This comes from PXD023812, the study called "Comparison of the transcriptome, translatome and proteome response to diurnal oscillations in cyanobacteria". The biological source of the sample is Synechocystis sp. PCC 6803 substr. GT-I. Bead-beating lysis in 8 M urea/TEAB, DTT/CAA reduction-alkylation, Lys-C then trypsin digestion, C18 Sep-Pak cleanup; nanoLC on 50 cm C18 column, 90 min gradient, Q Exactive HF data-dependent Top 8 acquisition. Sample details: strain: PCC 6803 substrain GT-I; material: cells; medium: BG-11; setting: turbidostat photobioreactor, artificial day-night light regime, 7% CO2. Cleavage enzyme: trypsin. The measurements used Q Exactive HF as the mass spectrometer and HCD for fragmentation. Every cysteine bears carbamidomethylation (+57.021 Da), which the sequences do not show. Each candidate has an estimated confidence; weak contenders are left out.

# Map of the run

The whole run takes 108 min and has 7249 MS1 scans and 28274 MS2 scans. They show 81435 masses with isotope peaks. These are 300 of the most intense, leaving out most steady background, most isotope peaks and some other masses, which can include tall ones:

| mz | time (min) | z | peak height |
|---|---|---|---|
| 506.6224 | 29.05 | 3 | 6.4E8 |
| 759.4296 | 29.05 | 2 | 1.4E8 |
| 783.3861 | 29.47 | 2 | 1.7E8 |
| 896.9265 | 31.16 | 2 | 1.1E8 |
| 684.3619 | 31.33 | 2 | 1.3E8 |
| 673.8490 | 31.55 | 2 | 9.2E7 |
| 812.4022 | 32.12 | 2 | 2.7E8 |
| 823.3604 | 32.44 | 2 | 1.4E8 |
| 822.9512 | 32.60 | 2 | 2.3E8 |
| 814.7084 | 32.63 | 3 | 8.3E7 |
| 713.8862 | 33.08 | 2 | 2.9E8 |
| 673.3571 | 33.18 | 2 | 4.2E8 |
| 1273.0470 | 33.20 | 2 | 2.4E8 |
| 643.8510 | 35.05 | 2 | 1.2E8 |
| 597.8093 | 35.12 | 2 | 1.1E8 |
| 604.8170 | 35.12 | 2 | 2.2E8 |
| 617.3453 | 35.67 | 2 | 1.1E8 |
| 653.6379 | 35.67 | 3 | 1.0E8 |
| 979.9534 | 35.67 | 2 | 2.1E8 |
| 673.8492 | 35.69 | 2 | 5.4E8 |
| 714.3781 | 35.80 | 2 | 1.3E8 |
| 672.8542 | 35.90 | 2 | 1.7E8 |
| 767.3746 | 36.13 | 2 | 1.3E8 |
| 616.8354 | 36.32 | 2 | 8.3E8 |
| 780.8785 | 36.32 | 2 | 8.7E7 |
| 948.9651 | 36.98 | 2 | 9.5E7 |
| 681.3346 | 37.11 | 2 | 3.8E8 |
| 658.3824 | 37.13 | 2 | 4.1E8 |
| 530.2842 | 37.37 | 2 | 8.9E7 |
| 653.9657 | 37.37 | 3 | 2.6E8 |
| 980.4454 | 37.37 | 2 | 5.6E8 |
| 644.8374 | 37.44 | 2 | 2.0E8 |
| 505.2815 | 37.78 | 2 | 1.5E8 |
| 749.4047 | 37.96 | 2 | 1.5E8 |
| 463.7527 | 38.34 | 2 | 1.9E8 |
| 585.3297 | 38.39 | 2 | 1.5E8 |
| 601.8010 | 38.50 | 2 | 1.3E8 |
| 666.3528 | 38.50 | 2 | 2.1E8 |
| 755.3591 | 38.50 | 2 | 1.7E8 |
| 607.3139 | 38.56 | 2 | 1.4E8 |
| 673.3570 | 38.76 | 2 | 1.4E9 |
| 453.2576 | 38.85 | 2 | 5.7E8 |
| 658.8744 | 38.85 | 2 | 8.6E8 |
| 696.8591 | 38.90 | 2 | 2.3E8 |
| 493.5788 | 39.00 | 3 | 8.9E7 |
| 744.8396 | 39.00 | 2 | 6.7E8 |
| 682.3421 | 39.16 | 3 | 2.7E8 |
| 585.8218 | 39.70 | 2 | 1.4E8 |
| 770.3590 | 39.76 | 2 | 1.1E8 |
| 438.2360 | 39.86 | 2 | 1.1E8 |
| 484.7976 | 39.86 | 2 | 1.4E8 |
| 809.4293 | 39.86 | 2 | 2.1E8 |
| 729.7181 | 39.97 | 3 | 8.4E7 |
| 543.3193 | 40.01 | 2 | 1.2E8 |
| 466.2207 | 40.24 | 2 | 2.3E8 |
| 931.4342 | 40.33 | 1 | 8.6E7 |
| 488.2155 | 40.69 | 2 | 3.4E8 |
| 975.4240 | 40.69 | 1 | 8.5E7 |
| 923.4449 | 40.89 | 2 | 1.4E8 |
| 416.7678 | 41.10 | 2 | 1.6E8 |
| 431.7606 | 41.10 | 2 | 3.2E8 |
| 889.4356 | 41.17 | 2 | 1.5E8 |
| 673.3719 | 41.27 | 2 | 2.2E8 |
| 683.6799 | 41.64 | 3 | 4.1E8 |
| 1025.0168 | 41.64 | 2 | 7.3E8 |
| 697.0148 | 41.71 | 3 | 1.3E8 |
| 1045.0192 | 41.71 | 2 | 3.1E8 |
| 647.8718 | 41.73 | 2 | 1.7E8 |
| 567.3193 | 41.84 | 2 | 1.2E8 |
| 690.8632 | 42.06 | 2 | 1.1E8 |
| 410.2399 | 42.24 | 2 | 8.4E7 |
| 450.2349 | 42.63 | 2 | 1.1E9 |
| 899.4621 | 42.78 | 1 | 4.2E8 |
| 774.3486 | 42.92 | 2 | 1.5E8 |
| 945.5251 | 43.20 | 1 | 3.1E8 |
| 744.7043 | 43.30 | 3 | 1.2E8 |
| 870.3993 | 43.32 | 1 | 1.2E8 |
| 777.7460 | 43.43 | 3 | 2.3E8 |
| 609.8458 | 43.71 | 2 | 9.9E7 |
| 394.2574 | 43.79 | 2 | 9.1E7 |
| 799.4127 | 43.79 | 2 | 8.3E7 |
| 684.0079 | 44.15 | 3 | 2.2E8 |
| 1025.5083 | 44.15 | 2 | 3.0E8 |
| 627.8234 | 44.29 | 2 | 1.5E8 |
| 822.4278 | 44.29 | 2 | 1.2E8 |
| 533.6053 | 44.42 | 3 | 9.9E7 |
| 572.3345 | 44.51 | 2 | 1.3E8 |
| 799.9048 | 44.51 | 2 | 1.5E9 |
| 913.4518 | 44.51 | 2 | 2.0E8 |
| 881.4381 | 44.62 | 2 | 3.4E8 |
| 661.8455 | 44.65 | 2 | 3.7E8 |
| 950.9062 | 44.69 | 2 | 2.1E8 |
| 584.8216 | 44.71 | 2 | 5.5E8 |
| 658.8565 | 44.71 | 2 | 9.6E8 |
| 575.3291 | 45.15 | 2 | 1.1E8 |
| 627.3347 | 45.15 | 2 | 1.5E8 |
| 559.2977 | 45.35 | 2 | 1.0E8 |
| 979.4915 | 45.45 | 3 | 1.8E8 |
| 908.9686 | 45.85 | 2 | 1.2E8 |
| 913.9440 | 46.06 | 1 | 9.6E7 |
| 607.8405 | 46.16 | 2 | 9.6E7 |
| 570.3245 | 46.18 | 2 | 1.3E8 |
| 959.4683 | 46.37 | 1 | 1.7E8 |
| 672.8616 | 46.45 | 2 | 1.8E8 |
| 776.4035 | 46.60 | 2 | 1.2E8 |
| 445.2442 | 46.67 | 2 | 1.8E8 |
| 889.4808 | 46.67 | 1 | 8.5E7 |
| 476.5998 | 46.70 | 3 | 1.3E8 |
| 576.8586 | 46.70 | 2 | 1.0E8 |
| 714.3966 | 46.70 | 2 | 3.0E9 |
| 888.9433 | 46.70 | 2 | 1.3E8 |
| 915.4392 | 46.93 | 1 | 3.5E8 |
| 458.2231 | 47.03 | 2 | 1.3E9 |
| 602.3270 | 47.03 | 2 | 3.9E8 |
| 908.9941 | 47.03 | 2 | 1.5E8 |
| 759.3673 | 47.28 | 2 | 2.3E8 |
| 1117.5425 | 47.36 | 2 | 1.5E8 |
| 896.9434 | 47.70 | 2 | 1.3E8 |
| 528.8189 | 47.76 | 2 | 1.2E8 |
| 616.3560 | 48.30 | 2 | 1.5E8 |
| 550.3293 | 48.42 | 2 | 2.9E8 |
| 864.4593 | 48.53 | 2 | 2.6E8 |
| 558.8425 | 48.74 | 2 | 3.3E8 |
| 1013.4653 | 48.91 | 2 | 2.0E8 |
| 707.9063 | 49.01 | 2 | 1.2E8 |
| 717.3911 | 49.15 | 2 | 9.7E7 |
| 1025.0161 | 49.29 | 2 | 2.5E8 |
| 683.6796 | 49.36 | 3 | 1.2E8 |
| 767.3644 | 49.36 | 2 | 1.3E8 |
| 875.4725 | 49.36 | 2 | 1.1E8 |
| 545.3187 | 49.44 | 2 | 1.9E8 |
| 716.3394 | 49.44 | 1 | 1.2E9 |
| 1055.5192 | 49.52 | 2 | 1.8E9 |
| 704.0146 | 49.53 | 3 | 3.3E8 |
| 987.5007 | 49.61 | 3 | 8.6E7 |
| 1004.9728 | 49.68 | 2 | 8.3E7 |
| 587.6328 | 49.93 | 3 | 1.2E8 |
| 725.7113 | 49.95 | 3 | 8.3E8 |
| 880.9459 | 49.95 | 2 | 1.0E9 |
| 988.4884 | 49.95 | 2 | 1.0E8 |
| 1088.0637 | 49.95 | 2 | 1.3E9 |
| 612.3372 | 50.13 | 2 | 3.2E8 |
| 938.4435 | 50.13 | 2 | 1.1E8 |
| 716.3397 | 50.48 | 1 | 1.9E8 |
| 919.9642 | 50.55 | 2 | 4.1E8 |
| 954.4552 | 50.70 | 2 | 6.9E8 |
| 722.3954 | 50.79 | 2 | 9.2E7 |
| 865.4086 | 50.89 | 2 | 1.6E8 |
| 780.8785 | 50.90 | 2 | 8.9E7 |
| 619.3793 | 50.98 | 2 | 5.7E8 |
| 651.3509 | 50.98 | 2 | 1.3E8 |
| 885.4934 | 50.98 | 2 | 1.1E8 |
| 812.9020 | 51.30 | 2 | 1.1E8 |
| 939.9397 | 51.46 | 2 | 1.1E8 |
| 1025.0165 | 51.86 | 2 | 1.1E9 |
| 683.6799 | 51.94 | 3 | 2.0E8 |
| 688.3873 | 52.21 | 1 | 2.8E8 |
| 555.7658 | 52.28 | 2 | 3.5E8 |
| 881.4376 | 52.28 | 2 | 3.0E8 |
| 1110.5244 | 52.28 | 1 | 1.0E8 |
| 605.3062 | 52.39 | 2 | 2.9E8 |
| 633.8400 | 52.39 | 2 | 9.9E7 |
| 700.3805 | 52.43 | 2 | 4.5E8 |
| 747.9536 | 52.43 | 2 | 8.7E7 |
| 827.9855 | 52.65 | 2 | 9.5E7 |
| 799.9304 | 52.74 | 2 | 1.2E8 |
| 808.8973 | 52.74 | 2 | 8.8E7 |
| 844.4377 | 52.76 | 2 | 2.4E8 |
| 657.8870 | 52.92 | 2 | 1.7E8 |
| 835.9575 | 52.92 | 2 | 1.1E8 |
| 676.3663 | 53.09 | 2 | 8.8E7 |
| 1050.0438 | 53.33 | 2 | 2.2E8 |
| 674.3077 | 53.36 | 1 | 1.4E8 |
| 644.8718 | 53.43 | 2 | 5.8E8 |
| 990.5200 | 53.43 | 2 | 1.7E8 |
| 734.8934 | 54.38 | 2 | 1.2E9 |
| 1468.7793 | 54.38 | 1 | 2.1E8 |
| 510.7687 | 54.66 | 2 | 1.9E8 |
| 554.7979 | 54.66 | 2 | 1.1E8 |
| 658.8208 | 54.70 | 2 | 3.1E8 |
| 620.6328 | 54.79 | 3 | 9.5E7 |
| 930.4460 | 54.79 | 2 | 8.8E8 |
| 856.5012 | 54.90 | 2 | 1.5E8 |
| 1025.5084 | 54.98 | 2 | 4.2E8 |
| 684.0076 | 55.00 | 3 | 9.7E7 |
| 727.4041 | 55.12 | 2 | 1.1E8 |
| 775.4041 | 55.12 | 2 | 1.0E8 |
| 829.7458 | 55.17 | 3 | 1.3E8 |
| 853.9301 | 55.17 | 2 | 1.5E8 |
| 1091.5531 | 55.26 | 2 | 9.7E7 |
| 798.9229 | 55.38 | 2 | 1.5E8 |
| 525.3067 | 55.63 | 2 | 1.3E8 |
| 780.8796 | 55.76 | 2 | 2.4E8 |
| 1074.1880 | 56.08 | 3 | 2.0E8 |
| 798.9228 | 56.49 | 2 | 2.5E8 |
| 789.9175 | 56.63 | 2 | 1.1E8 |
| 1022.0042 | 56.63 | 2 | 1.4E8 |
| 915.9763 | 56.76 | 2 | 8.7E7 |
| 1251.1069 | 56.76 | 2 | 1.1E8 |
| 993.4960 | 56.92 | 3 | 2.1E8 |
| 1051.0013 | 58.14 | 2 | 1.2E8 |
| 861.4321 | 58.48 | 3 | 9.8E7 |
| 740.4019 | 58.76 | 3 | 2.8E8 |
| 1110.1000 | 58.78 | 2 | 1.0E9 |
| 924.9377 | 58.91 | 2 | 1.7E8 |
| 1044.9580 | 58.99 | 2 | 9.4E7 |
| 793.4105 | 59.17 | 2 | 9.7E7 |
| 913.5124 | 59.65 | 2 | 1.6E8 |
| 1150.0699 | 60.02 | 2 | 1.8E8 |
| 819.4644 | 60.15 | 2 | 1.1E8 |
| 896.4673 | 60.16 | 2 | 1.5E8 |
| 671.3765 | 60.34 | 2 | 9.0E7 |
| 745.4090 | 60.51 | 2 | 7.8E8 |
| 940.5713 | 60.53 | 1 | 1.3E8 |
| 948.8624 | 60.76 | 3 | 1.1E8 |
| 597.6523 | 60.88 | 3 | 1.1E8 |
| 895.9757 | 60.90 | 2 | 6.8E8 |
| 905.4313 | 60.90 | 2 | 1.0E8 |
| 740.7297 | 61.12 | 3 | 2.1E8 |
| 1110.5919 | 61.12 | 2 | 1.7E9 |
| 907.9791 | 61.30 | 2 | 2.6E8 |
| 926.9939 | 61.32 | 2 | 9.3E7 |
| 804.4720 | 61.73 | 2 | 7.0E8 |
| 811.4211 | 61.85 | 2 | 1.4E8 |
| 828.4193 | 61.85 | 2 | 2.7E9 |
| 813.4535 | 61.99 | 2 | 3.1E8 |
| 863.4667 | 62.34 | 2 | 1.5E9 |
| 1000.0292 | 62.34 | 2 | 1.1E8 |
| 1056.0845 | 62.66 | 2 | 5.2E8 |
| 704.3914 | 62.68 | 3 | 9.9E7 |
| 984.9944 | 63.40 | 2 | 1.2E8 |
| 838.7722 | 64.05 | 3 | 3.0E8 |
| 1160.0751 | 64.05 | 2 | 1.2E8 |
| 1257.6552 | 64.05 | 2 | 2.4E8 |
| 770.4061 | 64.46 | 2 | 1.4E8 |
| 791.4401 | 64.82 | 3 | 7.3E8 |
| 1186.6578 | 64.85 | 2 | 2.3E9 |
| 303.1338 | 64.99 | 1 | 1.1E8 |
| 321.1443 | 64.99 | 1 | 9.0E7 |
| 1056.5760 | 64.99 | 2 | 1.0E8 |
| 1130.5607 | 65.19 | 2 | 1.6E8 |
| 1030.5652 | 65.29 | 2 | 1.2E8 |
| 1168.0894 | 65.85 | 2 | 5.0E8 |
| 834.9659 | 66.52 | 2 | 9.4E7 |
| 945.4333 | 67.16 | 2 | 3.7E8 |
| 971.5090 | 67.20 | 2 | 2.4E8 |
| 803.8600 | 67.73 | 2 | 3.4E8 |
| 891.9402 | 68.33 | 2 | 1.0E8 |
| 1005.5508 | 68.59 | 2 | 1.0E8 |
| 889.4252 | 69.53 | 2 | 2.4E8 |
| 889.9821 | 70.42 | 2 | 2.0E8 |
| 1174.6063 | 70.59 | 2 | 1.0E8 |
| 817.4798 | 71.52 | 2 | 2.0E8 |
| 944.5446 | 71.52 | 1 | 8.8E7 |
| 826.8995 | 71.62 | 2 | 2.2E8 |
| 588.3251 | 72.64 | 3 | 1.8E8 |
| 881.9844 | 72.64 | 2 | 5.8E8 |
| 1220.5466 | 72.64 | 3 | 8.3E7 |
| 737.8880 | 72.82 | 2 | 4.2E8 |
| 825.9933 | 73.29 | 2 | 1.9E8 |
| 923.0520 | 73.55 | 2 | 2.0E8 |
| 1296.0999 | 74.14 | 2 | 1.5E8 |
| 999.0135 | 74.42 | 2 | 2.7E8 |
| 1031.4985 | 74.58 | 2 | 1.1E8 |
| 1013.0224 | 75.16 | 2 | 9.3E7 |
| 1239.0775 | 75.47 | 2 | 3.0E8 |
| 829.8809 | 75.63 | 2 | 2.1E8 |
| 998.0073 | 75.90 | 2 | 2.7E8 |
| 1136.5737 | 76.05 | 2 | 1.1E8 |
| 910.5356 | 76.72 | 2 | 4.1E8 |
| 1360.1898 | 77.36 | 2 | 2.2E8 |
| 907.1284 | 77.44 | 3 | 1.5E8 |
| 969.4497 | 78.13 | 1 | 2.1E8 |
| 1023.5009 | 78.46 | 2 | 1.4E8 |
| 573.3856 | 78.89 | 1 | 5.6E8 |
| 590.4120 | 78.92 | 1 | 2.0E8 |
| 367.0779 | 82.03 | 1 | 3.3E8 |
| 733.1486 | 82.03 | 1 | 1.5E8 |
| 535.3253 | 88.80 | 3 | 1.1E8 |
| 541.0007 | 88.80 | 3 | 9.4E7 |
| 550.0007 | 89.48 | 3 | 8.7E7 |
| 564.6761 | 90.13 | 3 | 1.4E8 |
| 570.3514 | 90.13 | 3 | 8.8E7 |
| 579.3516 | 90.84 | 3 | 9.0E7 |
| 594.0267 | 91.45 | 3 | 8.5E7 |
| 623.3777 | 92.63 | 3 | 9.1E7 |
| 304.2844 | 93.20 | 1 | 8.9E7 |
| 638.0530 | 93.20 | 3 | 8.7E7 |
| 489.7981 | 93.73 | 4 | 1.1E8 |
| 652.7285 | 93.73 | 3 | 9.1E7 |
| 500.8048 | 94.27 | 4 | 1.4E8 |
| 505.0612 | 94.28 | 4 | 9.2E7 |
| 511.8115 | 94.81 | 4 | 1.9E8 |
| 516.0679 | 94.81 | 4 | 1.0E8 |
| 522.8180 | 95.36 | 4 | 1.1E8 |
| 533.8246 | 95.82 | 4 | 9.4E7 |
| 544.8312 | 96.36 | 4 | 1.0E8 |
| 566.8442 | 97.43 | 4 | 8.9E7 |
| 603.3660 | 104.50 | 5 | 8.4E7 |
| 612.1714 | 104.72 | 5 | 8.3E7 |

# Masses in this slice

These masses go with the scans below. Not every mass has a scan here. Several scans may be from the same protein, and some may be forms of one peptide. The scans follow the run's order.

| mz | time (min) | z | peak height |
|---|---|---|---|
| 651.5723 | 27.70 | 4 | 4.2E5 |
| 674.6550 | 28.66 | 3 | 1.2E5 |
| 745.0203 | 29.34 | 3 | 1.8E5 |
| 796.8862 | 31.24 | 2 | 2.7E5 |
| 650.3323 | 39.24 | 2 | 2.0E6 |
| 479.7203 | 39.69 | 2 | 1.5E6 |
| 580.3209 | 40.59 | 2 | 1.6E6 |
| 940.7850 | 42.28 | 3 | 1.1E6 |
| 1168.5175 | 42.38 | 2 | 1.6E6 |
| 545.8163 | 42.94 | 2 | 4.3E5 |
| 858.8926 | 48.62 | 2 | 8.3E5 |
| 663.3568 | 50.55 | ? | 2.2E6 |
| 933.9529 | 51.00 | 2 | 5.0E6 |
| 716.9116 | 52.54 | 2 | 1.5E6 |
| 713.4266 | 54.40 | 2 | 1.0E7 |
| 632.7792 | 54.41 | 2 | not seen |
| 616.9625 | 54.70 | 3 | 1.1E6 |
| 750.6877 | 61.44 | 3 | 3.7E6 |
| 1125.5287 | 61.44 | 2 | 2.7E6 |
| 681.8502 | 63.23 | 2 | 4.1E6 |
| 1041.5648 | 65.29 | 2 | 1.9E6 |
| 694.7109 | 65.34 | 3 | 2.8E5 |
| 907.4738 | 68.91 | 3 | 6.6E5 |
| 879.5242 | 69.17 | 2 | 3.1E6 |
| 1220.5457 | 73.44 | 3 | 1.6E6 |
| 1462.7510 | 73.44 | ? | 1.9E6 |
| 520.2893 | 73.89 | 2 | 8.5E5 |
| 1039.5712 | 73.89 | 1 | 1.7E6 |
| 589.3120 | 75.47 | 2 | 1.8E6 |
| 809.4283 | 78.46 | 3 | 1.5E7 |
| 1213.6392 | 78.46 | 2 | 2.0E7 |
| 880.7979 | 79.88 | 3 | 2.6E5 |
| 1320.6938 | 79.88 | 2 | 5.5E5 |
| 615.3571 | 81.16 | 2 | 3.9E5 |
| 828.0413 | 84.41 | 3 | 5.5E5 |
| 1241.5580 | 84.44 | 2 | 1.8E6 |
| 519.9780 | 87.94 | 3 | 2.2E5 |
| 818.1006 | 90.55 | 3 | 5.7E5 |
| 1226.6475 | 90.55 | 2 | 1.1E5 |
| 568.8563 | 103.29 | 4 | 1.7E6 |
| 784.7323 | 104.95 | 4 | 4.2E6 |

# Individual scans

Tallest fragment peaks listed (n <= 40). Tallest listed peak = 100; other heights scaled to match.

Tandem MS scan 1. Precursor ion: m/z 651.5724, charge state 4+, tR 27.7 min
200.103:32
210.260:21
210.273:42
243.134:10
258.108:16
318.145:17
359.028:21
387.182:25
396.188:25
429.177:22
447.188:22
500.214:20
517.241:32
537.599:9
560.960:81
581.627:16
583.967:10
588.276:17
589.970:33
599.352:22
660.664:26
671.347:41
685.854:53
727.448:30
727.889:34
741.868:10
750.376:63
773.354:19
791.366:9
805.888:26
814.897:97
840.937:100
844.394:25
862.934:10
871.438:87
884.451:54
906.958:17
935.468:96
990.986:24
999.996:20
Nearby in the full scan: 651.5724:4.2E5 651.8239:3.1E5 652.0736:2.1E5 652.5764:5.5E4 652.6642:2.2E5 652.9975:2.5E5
Fragment assignments:
599.352: y5
727.448: y6
685.854: y12^2
750.376: y13^2
814.897: y14^2
871.438: y15^2
906.958: y16^2
935.468: y17^2
200.103: b2
791.366: b8
741.868: y13-NH3^2
805.888: y14-H2O^2
862.934: y15-NH3^2
990.986: y18-NH3^2
447.188: b4-NH3
517.241: b5-H2O
588.276: b6-H2O
773.354: b8-H2O
844.394: b9-H2O
243.134: internal LE
Best match: QAYTAAQGALEEAN(+0.98)RGEDKPNQLK - 0.80; none of these - 0.20
Protein: ATP synthase epsilon chain (atpC, P26533), if the peptide is right

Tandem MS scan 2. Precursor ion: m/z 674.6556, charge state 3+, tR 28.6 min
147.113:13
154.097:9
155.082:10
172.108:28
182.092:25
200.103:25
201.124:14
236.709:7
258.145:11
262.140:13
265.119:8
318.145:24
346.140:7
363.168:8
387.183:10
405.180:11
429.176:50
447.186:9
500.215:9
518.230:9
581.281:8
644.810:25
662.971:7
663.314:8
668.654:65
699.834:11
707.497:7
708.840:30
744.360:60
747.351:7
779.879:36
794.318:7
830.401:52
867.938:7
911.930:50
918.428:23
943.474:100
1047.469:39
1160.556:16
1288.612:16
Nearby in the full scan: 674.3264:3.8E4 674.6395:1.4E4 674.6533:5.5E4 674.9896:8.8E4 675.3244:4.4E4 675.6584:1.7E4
Fragment assignments:
147.113: y1
262.140: y2
918.428: y8
1047.469: y9
1160.556: y10
1288.612: y12
644.810: y12^2
708.840: y13^2
744.360: y14^2
779.879: y15^2
830.401: y16^2
911.930: y17^2
200.103: b2
363.168: b3
699.834: y13-H2O^2
182.092: b2-H2O
346.140: b3-NH3
447.186: b4-NH3
172.108: a2
668.654: p-H2O^3
265.119: internal YT
Best match: QAYTAAQGALEEANRGEDK - 0.99
Protein: ATP synthase epsilon chain (atpC, P26533)

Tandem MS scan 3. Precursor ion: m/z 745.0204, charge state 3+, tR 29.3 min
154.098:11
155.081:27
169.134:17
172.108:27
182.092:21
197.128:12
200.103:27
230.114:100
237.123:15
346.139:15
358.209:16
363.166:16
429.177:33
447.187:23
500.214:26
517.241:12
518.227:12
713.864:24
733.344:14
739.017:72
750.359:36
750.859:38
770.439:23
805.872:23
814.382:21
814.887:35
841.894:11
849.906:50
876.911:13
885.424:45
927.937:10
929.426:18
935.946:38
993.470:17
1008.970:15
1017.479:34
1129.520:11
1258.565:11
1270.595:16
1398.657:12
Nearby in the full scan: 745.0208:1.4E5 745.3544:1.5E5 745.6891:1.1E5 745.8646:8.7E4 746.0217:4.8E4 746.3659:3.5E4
Against scan 2, this peptide measures about 211.09 Da heavier. The peaks in common include scan 2's b2 and b3. Moved by the same mass, divided by the ion's charge: that scan's y1 to 358.209 (y3 here), y8 to 1129.520 (y10 here), y9 to 1258.565 (y11 here), y12^2 to 750.359 (y14^2 here), y13^2 to 814.382 (y15^2 here).
Fragment assignments:
230.114: y2
358.209: y3
237.123: y4^2
1129.520: y10
1258.565: y11
750.359: y14^2
814.382: y15^2
849.906: y16^2
885.424: y17^2
935.946: y18^2
1017.479: y19^2
200.103: b2
363.166: b3
805.872: y15-NH3^2
876.911: y17-NH3^2
1008.970: y19-NH3^2
182.092: b2-H2O
346.139: b3-NH3
447.187: b4-NH3
517.241: b5-H2O
518.227: b5-NH3
993.470: b19-H2O^2
172.108: a2
739.017: p-H2O^3
750.859: y14^2 isotope
814.887: y15^2 isotope
Best match: QAYTAAQGALEEANRGEDKPN - 0.99
Protein: ATP synthase epsilon chain (atpC, P26533)

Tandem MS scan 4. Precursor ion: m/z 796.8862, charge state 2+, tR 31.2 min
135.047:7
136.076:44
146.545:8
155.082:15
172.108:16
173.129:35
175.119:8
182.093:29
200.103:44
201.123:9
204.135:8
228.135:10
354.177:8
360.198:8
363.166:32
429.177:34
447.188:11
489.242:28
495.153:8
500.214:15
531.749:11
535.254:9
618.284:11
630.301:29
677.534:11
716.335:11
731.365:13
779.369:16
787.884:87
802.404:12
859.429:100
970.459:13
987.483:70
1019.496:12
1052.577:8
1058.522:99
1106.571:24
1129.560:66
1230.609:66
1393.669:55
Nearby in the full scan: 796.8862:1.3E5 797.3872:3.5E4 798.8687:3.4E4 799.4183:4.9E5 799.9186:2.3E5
Against scan 2, this peptide measures about 429.19 Da lighter. The peaks in common include that scan's b2 and b3. Shifted by that mass: that scan's y8 to 489.242 (y4 here), y9 to 618.284 (y5 here), y10 to 731.365 (y6 here), y12 to 859.429 (y8 here).
Fragment assignments:
175.119: y1
360.198: y3
489.242: y4
618.284: y5
731.365: y6
802.404: y7
859.429: y8
987.483: y9
1058.522: y10
1129.560: y11
1230.609: y12
1393.669: y13
200.103: b2
363.166: b3
535.254: b5
970.459: y9-NH3
182.093: b2-H2O
447.188: b4-NH3
716.335: b7-H2O
172.108: a2
787.884: p-H2O^2
136.076: imm Y
Best match: QAYTAAQGALEEANR - 0.99
Protein: ATP synthase epsilon chain (atpC, P26533)

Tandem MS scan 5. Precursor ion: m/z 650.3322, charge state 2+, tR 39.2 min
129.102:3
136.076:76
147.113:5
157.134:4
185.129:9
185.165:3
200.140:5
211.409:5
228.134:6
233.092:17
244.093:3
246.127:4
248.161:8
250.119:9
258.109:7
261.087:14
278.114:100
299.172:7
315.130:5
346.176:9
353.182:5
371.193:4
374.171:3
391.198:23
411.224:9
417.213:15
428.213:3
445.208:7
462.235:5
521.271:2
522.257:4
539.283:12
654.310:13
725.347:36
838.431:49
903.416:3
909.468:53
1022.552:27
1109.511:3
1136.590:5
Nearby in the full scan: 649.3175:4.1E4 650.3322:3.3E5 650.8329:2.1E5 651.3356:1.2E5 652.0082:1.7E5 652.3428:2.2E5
Fragment assignments:
147.113: y1
248.161: y2
411.224: y3
539.283: y4
654.310: y5
725.347: y6
838.431: y7
909.468: y8
1022.552: y9
1136.590: y10
278.114: b2
391.198: b3
462.235: b4
129.102: y1-H2O
521.271: y4-H2O
522.257: y4-NH3
261.087: b2-NH3
374.171: b3-NH3
445.208: b4-NH3
250.119: a2
157.134: internal LA-CO
185.129: internal LA
200.140: internal NL-CO
228.134: internal NL
244.093: internal DQ
299.172: internal NLA
315.130: internal ADQ
371.193: internal ALAD
428.213: internal LADQ
136.076: imm Y
Best match: YNLALADQYTK - 0.99
Protein: Sll0513 protein (sll0513, Q55474)

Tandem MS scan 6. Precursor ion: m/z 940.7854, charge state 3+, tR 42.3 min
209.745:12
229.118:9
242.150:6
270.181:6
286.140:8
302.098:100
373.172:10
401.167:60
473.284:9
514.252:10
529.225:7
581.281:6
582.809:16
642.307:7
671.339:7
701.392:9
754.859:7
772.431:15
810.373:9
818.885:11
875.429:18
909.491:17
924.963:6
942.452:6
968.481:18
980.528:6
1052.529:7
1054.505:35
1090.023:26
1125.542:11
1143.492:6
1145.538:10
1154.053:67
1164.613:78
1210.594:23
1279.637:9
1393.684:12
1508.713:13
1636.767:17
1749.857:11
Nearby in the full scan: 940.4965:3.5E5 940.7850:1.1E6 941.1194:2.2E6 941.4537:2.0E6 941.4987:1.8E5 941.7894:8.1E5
Fragment assignments:
473.284: y4
701.392: y6
772.431: y7
909.491: y8
980.528: y9
1164.613: y11
582.809: y11^2
1279.637: y12
1393.684: y13
1508.713: y14
754.859: y14^2
1636.767: y15
818.885: y15^2
1749.857: y16
875.429: y16^2
924.963: y17^2
968.481: y18^2
1054.505: y20^2
1090.023: y21^2
1125.542: y22^2
1154.053: y23^2
1210.594: y24^2
302.098: b3
401.167: b4
514.252: b5
642.307: b7
810.373: y15-NH3^2
1145.538: y23-NH3^2
373.172: a4
229.118: internal EV
242.150: internal IQ
270.181: internal VIG
286.140: internal GEV
Best match: DGEVIGAAGN(+0.98)SVIQDNDPSAHAEVNAIR - 0.98
Protein: Sll0051 protein (sll0051, Q55162)

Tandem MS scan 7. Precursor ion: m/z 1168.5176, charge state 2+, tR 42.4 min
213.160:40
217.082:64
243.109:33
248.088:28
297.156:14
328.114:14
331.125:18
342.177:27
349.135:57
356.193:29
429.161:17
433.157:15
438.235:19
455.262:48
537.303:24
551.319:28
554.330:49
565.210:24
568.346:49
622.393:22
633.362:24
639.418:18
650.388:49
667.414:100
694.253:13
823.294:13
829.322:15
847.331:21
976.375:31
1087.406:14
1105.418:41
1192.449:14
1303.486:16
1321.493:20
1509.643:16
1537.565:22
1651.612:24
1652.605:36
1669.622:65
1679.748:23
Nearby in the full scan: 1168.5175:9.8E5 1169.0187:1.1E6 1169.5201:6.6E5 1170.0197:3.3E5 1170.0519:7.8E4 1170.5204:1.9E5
Fragment assignments:
248.088: y2
349.135: y3
565.210: y5
694.253: y6
823.294: y7
1669.622: y15
213.160: b2
554.330: b5
667.414: b6
331.125: y3-H2O
1651.612: y15-H2O
1652.605: y15-NH3
537.303: b5-NH3
650.388: b6-NH3
639.418: a6
217.082: internal ES
243.109: internal NQ
342.177: internal VNQ
356.193: internal NQL
429.161: internal PEDS
433.157: internal SETD
455.262: internal LVNQ
Best match: VLVNQLPEDSSTTEEESETDN - 0.90
Protein: UPF0053 protein sll0260 (sll0260, P74409)

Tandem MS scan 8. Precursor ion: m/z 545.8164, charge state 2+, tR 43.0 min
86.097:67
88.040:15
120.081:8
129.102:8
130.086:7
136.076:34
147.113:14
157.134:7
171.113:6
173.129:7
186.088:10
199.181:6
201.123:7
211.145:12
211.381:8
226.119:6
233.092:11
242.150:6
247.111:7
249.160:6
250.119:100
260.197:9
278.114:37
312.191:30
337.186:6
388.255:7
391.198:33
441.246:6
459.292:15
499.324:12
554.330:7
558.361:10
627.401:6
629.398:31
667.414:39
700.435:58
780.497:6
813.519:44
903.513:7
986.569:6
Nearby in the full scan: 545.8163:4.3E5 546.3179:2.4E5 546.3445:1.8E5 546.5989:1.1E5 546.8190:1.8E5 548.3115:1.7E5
Fragment assignments:
147.113: y1
260.197: y2
388.255: y3
459.292: y4
558.361: y5
629.398: y6
700.435: y7
813.519: y8
278.114: b2
391.198: b3
129.102: y1-H2O
130.086: y1-NH3
250.119: a2
171.113: internal AV
242.150: internal QL
86.097: imm L/I
136.076: imm Y
Best match: NYLAAVAQLK - 0.99
Protein: Slr0105 protein (slr0105, Q55876)

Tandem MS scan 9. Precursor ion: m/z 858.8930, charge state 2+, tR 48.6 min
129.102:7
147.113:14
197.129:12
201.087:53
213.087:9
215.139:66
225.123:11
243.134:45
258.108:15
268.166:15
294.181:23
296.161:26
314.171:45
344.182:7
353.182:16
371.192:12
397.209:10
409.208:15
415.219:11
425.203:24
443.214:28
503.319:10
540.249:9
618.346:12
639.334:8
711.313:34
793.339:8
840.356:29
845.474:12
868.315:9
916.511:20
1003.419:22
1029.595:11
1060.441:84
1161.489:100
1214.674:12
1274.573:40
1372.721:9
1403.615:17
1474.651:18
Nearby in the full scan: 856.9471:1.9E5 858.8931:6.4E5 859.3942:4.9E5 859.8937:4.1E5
Fragment assignments:
147.113: y1
294.181: y2
409.208: y3
540.249: y4
711.313: y6
840.356: y7
1003.419: y8
1060.441: y9
1161.489: y10
1274.573: y11
1403.615: y12
1474.651: y13
243.134: b2
314.171: b3
443.214: b4
129.102: y1-H2O
225.123: b2-H2O
296.161: b3-H2O
425.203: b4-H2O
639.334: b6-H2O
215.139: a2
415.219: a4
201.087: internal AE
344.182: internal ELT
Best match: ELAELTGYEGNMDFK - 0.99
Protein: Slr0565 protein (slr0565, Q55392)

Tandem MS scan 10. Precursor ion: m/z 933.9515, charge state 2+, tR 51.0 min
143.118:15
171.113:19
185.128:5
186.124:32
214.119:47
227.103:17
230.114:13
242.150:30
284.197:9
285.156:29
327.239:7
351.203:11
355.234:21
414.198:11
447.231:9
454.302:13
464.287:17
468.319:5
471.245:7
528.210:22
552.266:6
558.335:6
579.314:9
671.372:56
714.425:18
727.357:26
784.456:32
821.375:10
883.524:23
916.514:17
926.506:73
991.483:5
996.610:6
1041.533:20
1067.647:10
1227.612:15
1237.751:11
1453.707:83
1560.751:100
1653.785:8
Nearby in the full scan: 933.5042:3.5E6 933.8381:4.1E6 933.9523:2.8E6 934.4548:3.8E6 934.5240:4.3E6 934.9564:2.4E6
Fragment assignments:
558.335: y5
714.425: y7
926.506: y9
1041.533: y10
1227.612: y11
1453.707: y13
727.357: y13^2
1653.785: y15
214.119: b2
285.156: b3
414.198: b4
186.124: a2
143.118: internal VA-CO
171.113: internal VA
227.103: internal EP
242.150: internal LQ
528.210: internal PEWD
Best match: NVAEPEWDPDGVLQAAR - 0.99
Protein: Sll0860 protein (sll0860, P73586)

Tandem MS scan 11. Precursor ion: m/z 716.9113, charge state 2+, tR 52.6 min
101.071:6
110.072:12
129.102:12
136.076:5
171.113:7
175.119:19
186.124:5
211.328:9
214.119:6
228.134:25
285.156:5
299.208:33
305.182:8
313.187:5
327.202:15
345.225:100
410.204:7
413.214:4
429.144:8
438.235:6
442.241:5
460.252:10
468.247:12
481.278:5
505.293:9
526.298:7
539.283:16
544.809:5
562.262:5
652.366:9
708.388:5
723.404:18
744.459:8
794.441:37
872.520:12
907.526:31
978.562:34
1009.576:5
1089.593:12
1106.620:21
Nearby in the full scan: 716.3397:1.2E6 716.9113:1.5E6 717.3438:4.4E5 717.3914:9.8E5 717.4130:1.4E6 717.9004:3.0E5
Fragment assignments:
305.182: y3
468.247: y4
539.283: y5
652.366: y6
723.404: y7
794.441: y8
907.526: y9
978.562: y10
1106.620: y11
171.113: b2
228.134: b3
327.202: b4
526.298: b6
129.102: y1-H2O
1089.593: y11-NH3
544.809: y11-H2O^2
438.235: b5-NH3
299.208: a4
214.119: internal GGV
285.156: internal GVQ
313.187: internal QAL
101.071: imm Q
136.076: imm Y
Best match: LGGVQALAAIAYGTK - 0.99
Protein: Histidinol dehydrogenase (hisD, P73058)

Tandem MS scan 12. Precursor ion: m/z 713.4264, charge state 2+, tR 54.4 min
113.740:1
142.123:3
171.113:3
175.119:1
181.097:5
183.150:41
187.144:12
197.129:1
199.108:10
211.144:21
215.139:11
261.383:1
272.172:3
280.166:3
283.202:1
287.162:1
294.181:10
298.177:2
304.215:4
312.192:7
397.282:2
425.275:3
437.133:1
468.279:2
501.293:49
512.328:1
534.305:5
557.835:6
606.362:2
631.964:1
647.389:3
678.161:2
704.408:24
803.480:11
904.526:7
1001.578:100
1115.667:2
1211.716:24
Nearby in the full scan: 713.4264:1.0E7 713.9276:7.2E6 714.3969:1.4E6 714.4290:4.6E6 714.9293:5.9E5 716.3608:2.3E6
Fragment assignments:
175.119: y1
272.172: y2
534.305: y4
647.389: y5
704.408: y6
803.480: y7
904.526: y8
1001.578: y9
501.293: y9^2
557.835: y10^2
1211.716: y11
606.362: y11^2
215.139: b2
312.192: b3
425.275: b4
197.129: b2-H2O
294.181: b3-H2O
187.144: a2
397.282: a4
171.113: internal GL
181.097: internal TP-H2O
183.150: internal PL-CO
199.108: internal TP
211.144: internal PL
280.166: internal PTV-H2O
298.177: internal PTV
468.279: internal PTVGL
Best match: ITPLPTVGLYVPR - 0.99
Protein: Histidinol dehydrogenase (hisD, P73058)

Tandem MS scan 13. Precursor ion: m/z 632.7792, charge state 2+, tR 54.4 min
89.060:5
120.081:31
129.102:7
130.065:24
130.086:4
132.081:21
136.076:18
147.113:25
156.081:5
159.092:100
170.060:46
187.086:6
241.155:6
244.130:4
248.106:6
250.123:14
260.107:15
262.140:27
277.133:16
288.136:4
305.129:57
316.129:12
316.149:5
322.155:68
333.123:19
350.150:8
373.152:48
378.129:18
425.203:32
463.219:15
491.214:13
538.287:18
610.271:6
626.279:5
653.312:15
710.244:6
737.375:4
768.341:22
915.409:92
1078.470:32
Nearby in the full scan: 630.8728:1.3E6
Fragment assignments:
147.113: y1
262.140: y2
425.203: y3
538.287: y4
653.312: y5
768.341: y6
915.409: y7
1078.470: y8
350.150: b2
129.102: y1-H2O
130.086: y1-NH3
244.130: y2-H2O
322.155: a2
378.129: internal FDD
491.214: internal FDDL
120.081: imm F
136.076: imm Y
159.092: imm W
Best match: WYFDDLYDK - 0.99
Protein: NAD(P)H-quinone oxidoreductase chain 5 (ndhF, Q55429)

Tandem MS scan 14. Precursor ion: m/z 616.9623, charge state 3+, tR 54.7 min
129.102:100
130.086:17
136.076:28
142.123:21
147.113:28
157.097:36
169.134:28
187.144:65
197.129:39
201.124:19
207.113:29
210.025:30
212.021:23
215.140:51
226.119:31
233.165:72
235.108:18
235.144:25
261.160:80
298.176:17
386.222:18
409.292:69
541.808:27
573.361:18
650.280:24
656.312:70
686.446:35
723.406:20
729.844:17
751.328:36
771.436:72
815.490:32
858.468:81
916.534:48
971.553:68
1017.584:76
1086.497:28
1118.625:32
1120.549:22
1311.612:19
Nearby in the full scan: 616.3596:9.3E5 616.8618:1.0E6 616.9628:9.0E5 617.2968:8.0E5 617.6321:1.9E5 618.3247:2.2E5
Fragment assignments:
147.113: y1
1086.497: y9
1311.612: y11
656.312: y11^2
729.844: y12^2
157.097: b2
130.086: y1-NH3
226.119: b3-H2O
129.102: a2
Best match: GVSFFPQGWELADMHK - 0.90
Protein: Sll0513 protein (sll0513, Q55474)

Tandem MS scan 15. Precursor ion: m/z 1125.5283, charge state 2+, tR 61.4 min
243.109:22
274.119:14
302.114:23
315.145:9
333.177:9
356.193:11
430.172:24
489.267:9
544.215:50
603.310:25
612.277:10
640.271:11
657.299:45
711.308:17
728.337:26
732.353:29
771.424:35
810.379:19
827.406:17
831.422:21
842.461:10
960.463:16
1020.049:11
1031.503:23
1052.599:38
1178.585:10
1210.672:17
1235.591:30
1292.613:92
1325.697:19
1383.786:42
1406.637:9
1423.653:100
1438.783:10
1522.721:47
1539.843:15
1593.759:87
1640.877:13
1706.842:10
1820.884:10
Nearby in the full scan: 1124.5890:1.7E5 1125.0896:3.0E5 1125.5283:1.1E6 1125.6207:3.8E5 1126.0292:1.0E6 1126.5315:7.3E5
Fragment assignments:
489.267: y4
603.310: y5
732.353: y6
831.422: y7
960.463: y8
1031.503: y9
1235.591: y11
1292.613: y12
1423.653: y13
1522.721: y14
1593.759: y15
1706.842: y16
1820.884: y17
302.114: b2
430.172: b3
544.215: b4
657.299: b5
728.337: b6
827.406: b7
1406.637: y13-NH3
640.271: b5-NH3
711.308: b6-NH3
810.379: b7-NH3
274.119: a2
243.109: internal QN
315.145: internal WQ
356.193: internal QNI
Best match: DWQNIAVMGGFAEVENNEVK - 0.99
Protein: ATP synthase epsilon chain (atpC, P26533)

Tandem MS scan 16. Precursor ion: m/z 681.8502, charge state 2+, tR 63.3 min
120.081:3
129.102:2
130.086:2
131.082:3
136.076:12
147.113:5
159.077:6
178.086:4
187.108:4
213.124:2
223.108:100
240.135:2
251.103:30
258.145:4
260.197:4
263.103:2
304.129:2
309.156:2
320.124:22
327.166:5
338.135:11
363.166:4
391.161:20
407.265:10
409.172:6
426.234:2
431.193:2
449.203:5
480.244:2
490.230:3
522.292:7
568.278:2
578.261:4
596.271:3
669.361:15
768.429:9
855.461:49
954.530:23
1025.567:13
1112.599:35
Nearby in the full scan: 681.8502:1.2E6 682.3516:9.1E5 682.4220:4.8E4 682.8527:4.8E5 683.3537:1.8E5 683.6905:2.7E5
Fragment assignments:
147.113: y1
260.197: y2
407.265: y3
522.292: y4
669.361: y5
768.429: y6
855.461: y7
954.530: y8
1025.567: y9
1112.599: y10
251.103: b2
338.135: b3
409.172: b4
129.102: y1-H2O
130.086: y1-NH3
320.124: b3-H2O
391.161: b4-H2O
490.230: b5-H2O
223.108: a2
131.082: internal SA-CO
159.077: internal SA
187.108: internal VS
240.135: internal SAV-H2O
258.145: internal SAV
263.103: internal FD
449.203: internal SVFD
120.081: imm F
136.076: imm Y
Best match: SYSAVSVFDFLK - 0.99
Protein: Histidinol dehydrogenase (hisD, P73058)

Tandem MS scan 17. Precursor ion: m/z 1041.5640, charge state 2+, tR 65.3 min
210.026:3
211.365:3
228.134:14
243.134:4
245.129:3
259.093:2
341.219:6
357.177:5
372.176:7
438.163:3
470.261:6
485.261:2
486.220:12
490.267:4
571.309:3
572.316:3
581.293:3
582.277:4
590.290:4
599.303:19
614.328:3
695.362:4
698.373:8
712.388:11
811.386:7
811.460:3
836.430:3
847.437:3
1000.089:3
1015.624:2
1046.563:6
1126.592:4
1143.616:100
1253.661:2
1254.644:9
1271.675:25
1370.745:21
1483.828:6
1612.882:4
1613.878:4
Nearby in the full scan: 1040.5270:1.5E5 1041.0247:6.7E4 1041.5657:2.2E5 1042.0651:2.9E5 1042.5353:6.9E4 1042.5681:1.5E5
Fragment assignments:
590.290: y5
836.430: y7
1046.563: y9
1143.616: y10
572.316: y10^2
1271.675: y11
1370.745: y12
1483.828: y13
1612.882: y14
228.134: b2
341.219: b3
470.261: b4
599.303: b5
712.388: b6
811.460: b7
1126.592: y10-NH3
1253.661: y11-H2O
1254.644: y11-NH3
581.293: b5-H2O
582.277: b5-NH3
695.362: b6-NH3
571.309: a5
243.134: internal LE
259.093: internal EE
357.177: internal NLE
372.176: internal LEE
485.261: internal LEEI
486.220: internal NLEE
1613.878: y14 isotope
Best match: INLEEIVQPPLFVAENTR - 0.99
Protein: UPF0053 protein sll0260 (sll0260, P74409)

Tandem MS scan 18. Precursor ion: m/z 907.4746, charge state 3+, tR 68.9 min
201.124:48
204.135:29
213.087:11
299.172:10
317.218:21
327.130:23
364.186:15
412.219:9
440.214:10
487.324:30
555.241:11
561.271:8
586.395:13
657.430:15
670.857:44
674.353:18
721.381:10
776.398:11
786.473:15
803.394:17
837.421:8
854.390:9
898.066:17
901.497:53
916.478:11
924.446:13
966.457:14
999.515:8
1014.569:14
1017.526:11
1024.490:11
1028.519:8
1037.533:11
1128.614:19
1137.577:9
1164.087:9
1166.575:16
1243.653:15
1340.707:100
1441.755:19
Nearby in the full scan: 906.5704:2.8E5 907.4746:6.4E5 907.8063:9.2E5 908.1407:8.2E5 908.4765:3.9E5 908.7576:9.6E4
Fragment assignments:
204.135: y2
317.218: y3
487.324: y5
586.395: y6
657.430: y7
786.473: y8
901.497: y9
1243.653: y12
1340.707: y13
670.857: y13^2
1441.755: y14
721.381: y14^2
201.124: b2
364.186: b3
924.446: b8
1037.533: b9
1166.575: b10
213.087: internal PD
327.130: internal PDN
440.214: internal PDNI
555.241: internal PDNID
561.271: internal PFTTN
674.353: internal PFTTNI
Best match: TVYPFTTNIELTPDNIDEAVGLIGK - 0.99
Protein: Slr0105 protein (slr0105, Q55876)

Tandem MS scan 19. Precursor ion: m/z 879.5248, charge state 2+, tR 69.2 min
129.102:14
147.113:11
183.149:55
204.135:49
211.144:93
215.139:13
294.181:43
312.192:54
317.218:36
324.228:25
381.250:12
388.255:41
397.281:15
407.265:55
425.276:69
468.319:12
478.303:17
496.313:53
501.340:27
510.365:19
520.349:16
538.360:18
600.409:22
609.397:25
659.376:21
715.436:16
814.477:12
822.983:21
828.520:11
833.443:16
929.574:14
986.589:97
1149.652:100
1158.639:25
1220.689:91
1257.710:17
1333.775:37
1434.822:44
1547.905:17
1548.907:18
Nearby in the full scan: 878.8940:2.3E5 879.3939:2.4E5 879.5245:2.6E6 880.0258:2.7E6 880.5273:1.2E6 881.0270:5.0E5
Fragment assignments:
147.113: y1
204.135: y2
317.218: y3
388.255: y4
501.340: y5
600.409: y6
715.436: y7
828.520: y8
929.574: y9
986.589: y10
1149.652: y11
1220.689: y12
1333.775: y13
1434.822: y14
1547.905: y15
822.983: y16^2
211.144: b2
324.228: b3
425.276: b4
538.360: b5
609.397: b6
1158.639: b11
1257.710: b12
129.102: y1-H2O
814.477: y16-NH3^2
407.265: b4-H2O
520.349: b5-H2O
183.149: a2
397.281: a4
510.365: a5
215.139: internal LT
294.181: internal PLT-H2O
312.192: internal PLT
496.313: internal PLTLA
659.376: internal PLTLAY
1548.907: y15 isotope
Best match: IPLTLAYGTLDVLALGK - 0.99
Protein: Sll0513 protein (sll0513, Q55474)

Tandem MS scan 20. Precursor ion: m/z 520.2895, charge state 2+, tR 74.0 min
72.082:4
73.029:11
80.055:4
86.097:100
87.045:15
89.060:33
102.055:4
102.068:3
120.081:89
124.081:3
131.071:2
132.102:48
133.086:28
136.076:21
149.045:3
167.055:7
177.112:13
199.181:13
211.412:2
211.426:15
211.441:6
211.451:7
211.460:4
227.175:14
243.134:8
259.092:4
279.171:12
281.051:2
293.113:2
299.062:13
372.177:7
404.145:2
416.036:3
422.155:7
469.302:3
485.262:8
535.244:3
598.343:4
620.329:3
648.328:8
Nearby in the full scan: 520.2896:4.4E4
Fragment assignments:
132.102: y1
279.171: y2
227.175: b2
469.302: b4
598.343: b5
199.181: a2
243.134: internal IE
259.092: internal EE
293.113: internal EY
372.177: internal IEE
404.145: internal EEY-H2O
422.155: internal EEY
485.262: internal LIEE
535.244: internal IEEY
86.097: imm L/I
102.055: imm E
120.081: imm F
136.076: imm Y
Best match: LLIEEYFI - 0.99
Protein: Slr0105 protein (slr0105, Q55876)

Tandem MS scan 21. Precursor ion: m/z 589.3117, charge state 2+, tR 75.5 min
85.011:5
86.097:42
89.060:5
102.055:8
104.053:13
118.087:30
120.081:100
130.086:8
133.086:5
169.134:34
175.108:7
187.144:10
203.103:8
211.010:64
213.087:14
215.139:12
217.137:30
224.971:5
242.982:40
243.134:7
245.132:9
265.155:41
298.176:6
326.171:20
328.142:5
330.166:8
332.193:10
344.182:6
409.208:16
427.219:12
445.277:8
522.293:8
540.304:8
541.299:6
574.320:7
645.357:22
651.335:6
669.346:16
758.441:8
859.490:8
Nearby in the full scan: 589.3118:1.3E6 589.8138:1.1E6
Fragment assignments:
118.087: y1
265.155: y2
245.132: b2
217.137: a2
326.171: internal PDL
330.166: internal DLT
344.182: internal TLE
427.219: internal PDLT
540.304: internal PDLTL
669.346: internal PDLTLE
86.097: imm L/I
102.055: imm E
104.053: imm M
120.081: imm F
Best match: LMPDLTLEFV - 0.40; none of these - 0.60
Protein: Slr1659 protein (slr1659, P74660), if the peptide is right

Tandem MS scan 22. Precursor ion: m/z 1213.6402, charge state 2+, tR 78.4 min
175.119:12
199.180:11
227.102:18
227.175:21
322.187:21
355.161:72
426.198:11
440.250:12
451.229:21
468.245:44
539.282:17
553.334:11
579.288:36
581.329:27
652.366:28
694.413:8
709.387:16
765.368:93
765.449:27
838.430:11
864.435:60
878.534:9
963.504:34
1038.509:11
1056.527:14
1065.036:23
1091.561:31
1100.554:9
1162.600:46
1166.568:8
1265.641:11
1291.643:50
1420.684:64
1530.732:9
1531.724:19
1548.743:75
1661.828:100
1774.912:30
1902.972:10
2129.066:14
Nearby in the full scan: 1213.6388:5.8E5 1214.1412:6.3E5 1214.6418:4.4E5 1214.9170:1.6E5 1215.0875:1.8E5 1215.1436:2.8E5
Fragment assignments:
175.119: y1
322.187: y2
451.229: y3
579.288: y4
765.368: y5
864.435: y6
963.504: y7
1091.561: y8
1162.600: y9
1291.643: y10
1420.684: y11
1548.743: y12
1661.828: y13
1774.912: y14
1902.972: y15
2129.066: y17
1065.036: y17^2
1100.554: y18^2
227.175: b2
652.366: b6
765.449: b7
878.534: b8
1530.732: y12-H2O
1531.724: y12-NH3
1056.527: y17-NH3^2
199.180: a2
227.102: internal PE
355.161: internal PEQ
426.198: internal APEQ
468.245: internal PEQI
581.329: internal PEQIL
709.387: internal PEQILQ
Best match: LLAPEQILQEEAQVVWQEFR - 0.99
Protein: Sll0051 protein (sll0051, Q55162)

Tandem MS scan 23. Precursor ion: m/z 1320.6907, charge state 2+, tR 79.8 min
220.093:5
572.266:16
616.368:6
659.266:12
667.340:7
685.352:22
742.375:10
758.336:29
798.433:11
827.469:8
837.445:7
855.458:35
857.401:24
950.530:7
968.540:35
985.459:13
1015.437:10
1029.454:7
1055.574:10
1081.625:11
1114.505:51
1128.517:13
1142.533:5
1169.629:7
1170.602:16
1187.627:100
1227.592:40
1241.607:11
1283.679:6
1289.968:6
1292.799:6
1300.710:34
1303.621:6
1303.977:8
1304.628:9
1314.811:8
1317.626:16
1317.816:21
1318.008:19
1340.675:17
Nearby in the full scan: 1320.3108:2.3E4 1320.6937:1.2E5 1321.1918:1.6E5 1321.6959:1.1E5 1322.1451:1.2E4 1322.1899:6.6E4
Fragment assignments:
220.093: y2
616.368: y6
1187.627: y12
1300.710: y13
758.336: b6
857.401: b7
985.459: b8
1114.505: b9
1227.592: b10
1340.675: b11
1170.602: y12-NH3
1283.679: y13-NH3
572.266: internal PSTTGQ
Best match: VVWDEEVQELILPSTTGQLGILSN - 0.90
Protein: ATP synthase epsilon chain (atpC, P26533)

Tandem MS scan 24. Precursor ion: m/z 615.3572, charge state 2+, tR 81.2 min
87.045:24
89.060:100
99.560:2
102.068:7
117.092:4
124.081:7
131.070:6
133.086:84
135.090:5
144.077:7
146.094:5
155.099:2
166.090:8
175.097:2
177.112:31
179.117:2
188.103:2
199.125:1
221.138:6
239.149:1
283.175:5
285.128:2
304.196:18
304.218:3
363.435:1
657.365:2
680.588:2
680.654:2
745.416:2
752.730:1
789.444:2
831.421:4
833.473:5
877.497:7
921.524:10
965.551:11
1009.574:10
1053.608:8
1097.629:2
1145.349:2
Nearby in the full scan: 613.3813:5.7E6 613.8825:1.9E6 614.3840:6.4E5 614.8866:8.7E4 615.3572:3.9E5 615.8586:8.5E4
Fragment assignments: -
Best match: not identified

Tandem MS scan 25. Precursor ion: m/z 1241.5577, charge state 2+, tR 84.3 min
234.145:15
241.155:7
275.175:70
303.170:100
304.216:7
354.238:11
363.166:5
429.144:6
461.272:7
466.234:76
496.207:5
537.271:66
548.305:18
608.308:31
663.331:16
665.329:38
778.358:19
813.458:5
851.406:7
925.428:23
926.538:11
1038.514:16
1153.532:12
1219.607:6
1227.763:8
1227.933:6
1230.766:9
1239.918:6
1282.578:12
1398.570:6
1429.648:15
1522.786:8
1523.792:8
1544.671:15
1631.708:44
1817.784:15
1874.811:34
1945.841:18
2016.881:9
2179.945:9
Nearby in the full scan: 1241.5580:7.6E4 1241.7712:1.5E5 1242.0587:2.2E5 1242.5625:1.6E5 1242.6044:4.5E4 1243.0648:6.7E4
Fragment assignments:
234.145: y2
461.272: y4
548.305: y5
663.331: y6
778.358: y7
925.428: y8
1038.514: y9
1153.532: y10
1282.578: y11
1429.648: y12
1544.671: y13
1631.708: y14
1817.784: y15
1874.811: y16
1945.841: y17
2016.881: y18
2179.945: y19
303.170: b2
466.234: b3
537.271: b4
608.308: b5
665.329: b6
851.406: b7
275.175: a2
363.166: internal YAAG
Best match: (+26.02)-IYYAAGWSDFEDLFDDSNISK - 0.90
Protein: Sll0051 protein (sll0051, Q55162)

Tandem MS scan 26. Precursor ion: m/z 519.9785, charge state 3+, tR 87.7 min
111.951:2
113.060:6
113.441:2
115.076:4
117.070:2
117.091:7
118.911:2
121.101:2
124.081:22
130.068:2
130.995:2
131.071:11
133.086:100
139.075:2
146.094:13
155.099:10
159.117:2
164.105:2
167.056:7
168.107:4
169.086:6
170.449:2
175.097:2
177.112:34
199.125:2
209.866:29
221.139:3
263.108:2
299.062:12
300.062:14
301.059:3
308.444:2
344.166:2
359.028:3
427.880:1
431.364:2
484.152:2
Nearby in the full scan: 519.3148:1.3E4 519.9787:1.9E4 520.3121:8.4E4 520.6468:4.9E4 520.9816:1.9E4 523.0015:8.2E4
Fragment assignments: -
Best match: unidentified

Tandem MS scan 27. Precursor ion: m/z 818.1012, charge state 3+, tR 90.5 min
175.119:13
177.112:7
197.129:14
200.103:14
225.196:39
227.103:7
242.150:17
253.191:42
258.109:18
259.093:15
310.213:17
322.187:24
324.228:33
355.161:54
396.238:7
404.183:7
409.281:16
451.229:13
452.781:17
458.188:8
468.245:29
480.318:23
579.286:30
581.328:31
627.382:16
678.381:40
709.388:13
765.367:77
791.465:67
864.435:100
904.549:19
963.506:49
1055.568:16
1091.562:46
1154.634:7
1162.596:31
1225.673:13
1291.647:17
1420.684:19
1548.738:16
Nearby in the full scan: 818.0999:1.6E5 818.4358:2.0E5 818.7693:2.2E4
Against scan 22, the neutral mass is about 26.02 Da heavier. Shared peaks include that scan's y5, y6, y7, y8, y9, y10, y11 and y12. Moved by the same mass: that scan's b2 to 253.191, b6 to 678.381, b7 to 791.465, b8 to 904.549.
Fragment assignments:
175.119: y1
322.187: y2
451.229: y3
579.286: y4
765.367: y5
864.435: y6
963.506: y7
1091.562: y8
1162.596: y9
1291.647: y10
1420.684: y11
1548.738: y12
253.191: b2
324.228: b3
678.381: b6
791.465: b7
904.549: b8
225.196: a2
200.103: internal AQ
227.103: internal PE
242.150: internal QI
258.109: internal EQ
259.093: internal EE
355.161: internal PEQ
458.188: internal QEEA
468.245: internal PEQI
581.328: internal PEQIL
709.388: internal PEQILQ
Best match: (+26.02)-LLAPEQILQEEAQVVWQEFR - 0.75; none of these - 0.25
Protein: Sll0051 protein (sll0051, Q55162), if the peptide is right

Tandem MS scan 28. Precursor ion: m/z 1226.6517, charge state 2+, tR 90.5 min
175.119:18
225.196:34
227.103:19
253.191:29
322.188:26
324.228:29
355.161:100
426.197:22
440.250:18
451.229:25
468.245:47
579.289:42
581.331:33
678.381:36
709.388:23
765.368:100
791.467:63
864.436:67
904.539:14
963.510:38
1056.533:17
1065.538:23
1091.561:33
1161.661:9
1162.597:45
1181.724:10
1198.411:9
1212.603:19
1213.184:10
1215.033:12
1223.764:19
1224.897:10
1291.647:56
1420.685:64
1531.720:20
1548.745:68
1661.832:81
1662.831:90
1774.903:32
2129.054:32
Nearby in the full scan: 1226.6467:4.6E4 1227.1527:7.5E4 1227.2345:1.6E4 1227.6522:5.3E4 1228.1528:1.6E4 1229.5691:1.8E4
Compared with scan 22, the neutral mass is about 26.02 Da heavier. The peaks in common include that scan's y8, y9, y10, y11, y12, y13, y14 and y17. Moved by the same mass: that scan's b2 to 253.191, b6 to 678.381, b7 to 791.467, b8 to 904.539.
Fragment assignments:
175.119: y1
322.188: y2
451.229: y3
579.289: y4
765.368: y5
864.436: y6
963.510: y7
1091.561: y8
1162.597: y9
1291.647: y10
1420.685: y11
1548.745: y12
1661.832: y13
1774.903: y14
2129.054: y17
253.191: b2
324.228: b3
678.381: b6
791.467: b7
904.539: b8
1161.661: b10
1531.720: y12-NH3
1056.533: y17-NH3^2
225.196: a2
227.103: internal PE
355.161: internal PEQ
426.197: internal APEQ
468.245: internal PEQI
581.331: internal PEQIL
709.388: internal PEQILQ
1662.831: y13 isotope
Best match: (+26.02)-LLAPEQILQEEAQVVWQEFR - 0.75; none of these - 0.25
Protein: Sll0051 protein (sll0051, Q55162), if the peptide is right

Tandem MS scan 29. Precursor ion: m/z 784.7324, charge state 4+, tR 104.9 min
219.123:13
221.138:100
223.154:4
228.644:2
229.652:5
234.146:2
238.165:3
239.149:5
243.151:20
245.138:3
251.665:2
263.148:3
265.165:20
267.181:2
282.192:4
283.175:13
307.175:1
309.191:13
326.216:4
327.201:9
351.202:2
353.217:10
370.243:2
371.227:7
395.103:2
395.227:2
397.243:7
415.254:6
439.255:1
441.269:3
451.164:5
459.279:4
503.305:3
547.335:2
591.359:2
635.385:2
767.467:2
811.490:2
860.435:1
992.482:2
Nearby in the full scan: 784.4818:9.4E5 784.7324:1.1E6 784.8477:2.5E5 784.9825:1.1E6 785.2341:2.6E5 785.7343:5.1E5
Fragment assignments: -
Best match: unassigned

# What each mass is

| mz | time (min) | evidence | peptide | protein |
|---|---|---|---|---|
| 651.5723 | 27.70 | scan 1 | QAYTAAQGALEEAN(+0.98)RGEDKPNQLK (uncertain) | atpC, if the peptide is right |
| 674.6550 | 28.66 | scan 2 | QAYTAAQGALEEANRGEDK | atpC |
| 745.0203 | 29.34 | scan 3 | QAYTAAQGALEEANRGEDKPN | atpC |
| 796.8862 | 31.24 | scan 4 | QAYTAAQGALEEANR | atpC |
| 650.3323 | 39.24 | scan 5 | YNLALADQYTK | Sll0513 protein (Q55474) |
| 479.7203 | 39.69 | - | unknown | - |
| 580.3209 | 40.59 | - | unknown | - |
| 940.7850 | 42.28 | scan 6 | DGEVIGAAGN(+0.98)SVIQDNDPSAHAEVNAIR | Sll0051 protein (Q55162) |
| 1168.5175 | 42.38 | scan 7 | VLVNQLPEDSSTTEEESETDN | sll0260 |
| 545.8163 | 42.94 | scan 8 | NYLAAVAQLK | Slr0105 protein (Q55876) |
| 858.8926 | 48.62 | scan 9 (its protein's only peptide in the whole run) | ELAELTGYEGNMDFK | Slr0565 protein (Q55392) (rests on one peptide) |
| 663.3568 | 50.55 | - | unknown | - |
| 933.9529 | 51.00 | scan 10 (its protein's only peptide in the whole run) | NVAEPEWDPDGVLQAAR | Sll0860 protein (P73586) (rests on one peptide) |
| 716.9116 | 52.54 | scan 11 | LGGVQALAAIAYGTK | hisD |
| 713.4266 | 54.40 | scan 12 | ITPLPTVGLYVPR | hisD |
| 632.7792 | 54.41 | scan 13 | WYFDDLYDK | ndhF |
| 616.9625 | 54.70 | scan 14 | GVSFFPQGWELADMHK | Sll0513 protein (Q55474) |
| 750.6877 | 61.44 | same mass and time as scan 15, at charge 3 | DWQNIAVMGGFAEVENNEVK | atpC |
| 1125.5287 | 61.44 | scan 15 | DWQNIAVMGGFAEVENNEVK | atpC |
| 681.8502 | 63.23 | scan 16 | SYSAVSVFDFLK | hisD |
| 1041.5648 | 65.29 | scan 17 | INLEEIVQPPLFVAENTR | sll0260 |
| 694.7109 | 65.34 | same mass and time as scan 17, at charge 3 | INLEEIVQPPLFVAENTR | sll0260 |
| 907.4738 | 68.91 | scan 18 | TVYPFTTNIELTPDNIDEAVGLIGK | Slr0105 protein (Q55876) |
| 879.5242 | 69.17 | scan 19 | IPLTLAYGTLDVLALGK | Sll0513 protein (Q55474) |
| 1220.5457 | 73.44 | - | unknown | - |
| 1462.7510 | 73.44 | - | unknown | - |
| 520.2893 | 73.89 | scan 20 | LLIEEYFI | Slr0105 protein (Q55876) |
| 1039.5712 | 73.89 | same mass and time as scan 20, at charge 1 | LLIEEYFI | Slr0105 protein (Q55876) |
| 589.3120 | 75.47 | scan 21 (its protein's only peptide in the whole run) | LMPDLTLEFV (only a guess) | Slr1659 protein (P74660), if the peptide is right (rests on one peptide) |
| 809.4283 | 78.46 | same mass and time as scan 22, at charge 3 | LLAPEQILQEEAQVVWQEFR | Sll0051 protein (Q55162) |
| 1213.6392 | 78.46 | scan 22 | LLAPEQILQEEAQVVWQEFR | Sll0051 protein (Q55162) |
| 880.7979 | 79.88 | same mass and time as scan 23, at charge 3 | VVWDEEVQELILPSTTGQLGILSN | atpC |
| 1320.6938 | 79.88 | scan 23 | VVWDEEVQELILPSTTGQLGILSN | atpC |
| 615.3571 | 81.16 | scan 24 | unknown | - |
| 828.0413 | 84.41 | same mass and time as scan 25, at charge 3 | (+26.02)-IYYAAGWSDFEDLFDDSNISK | Sll0051 protein (Q55162) |
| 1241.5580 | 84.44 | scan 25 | (+26.02)-IYYAAGWSDFEDLFDDSNISK | Sll0051 protein (Q55162) |
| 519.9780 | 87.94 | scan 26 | unknown | - |
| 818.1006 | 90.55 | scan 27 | (+26.02)-LLAPEQILQEEAQVVWQEFR (uncertain) | Sll0051 protein (Q55162), if the peptide is right |
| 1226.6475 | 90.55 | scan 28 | (+26.02)-LLAPEQILQEEAQVVWQEFR (uncertain) | Sll0051 protein (Q55162), if the peptide is right |
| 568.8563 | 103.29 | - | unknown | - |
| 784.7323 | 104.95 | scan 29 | unknown | - |

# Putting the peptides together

- Scans 2, 3, 4, 15 and 23: 5 peptides of ATP synthase epsilon chain (atpC, P26533). These scans cover residues 13-36, 56-75 and 94-114 of its 136 residues. Scan 1 may belong here too.
- Scans 5, 14 and 19: 3 peptides of Sll0513 protein (sll0513, Q55474). These scans cover residues 201-216, 220-230 and 243-259 of its 277 residues.
- Scans 6, 22 and 25: 3 peptides of Sll0051 protein (sll0051, Q55162). These scans cover residues 37-64, 102-122 and 132-151 of its 159 residues. Scans 27 and 28 may belong here too.
- Scans 7 and 17: 2 peptides of UPF0053 protein sll0260 (sll0260, P74409). These scans cover residues 281-298 and 428-448 of its 448 residues.
- Scans 8, 18 and 20: 3 peptides of Slr0105 protein (slr0105, Q55876). These scans cover residues 96-105, 138-162 and 455-462 of its 462 residues.
- Scans 11, 12 and 16: 3 peptides of Histidinol dehydrogenase (hisD, P73058). These scans cover residues 121-133, 188-202 and 381-392 of its 434 residues.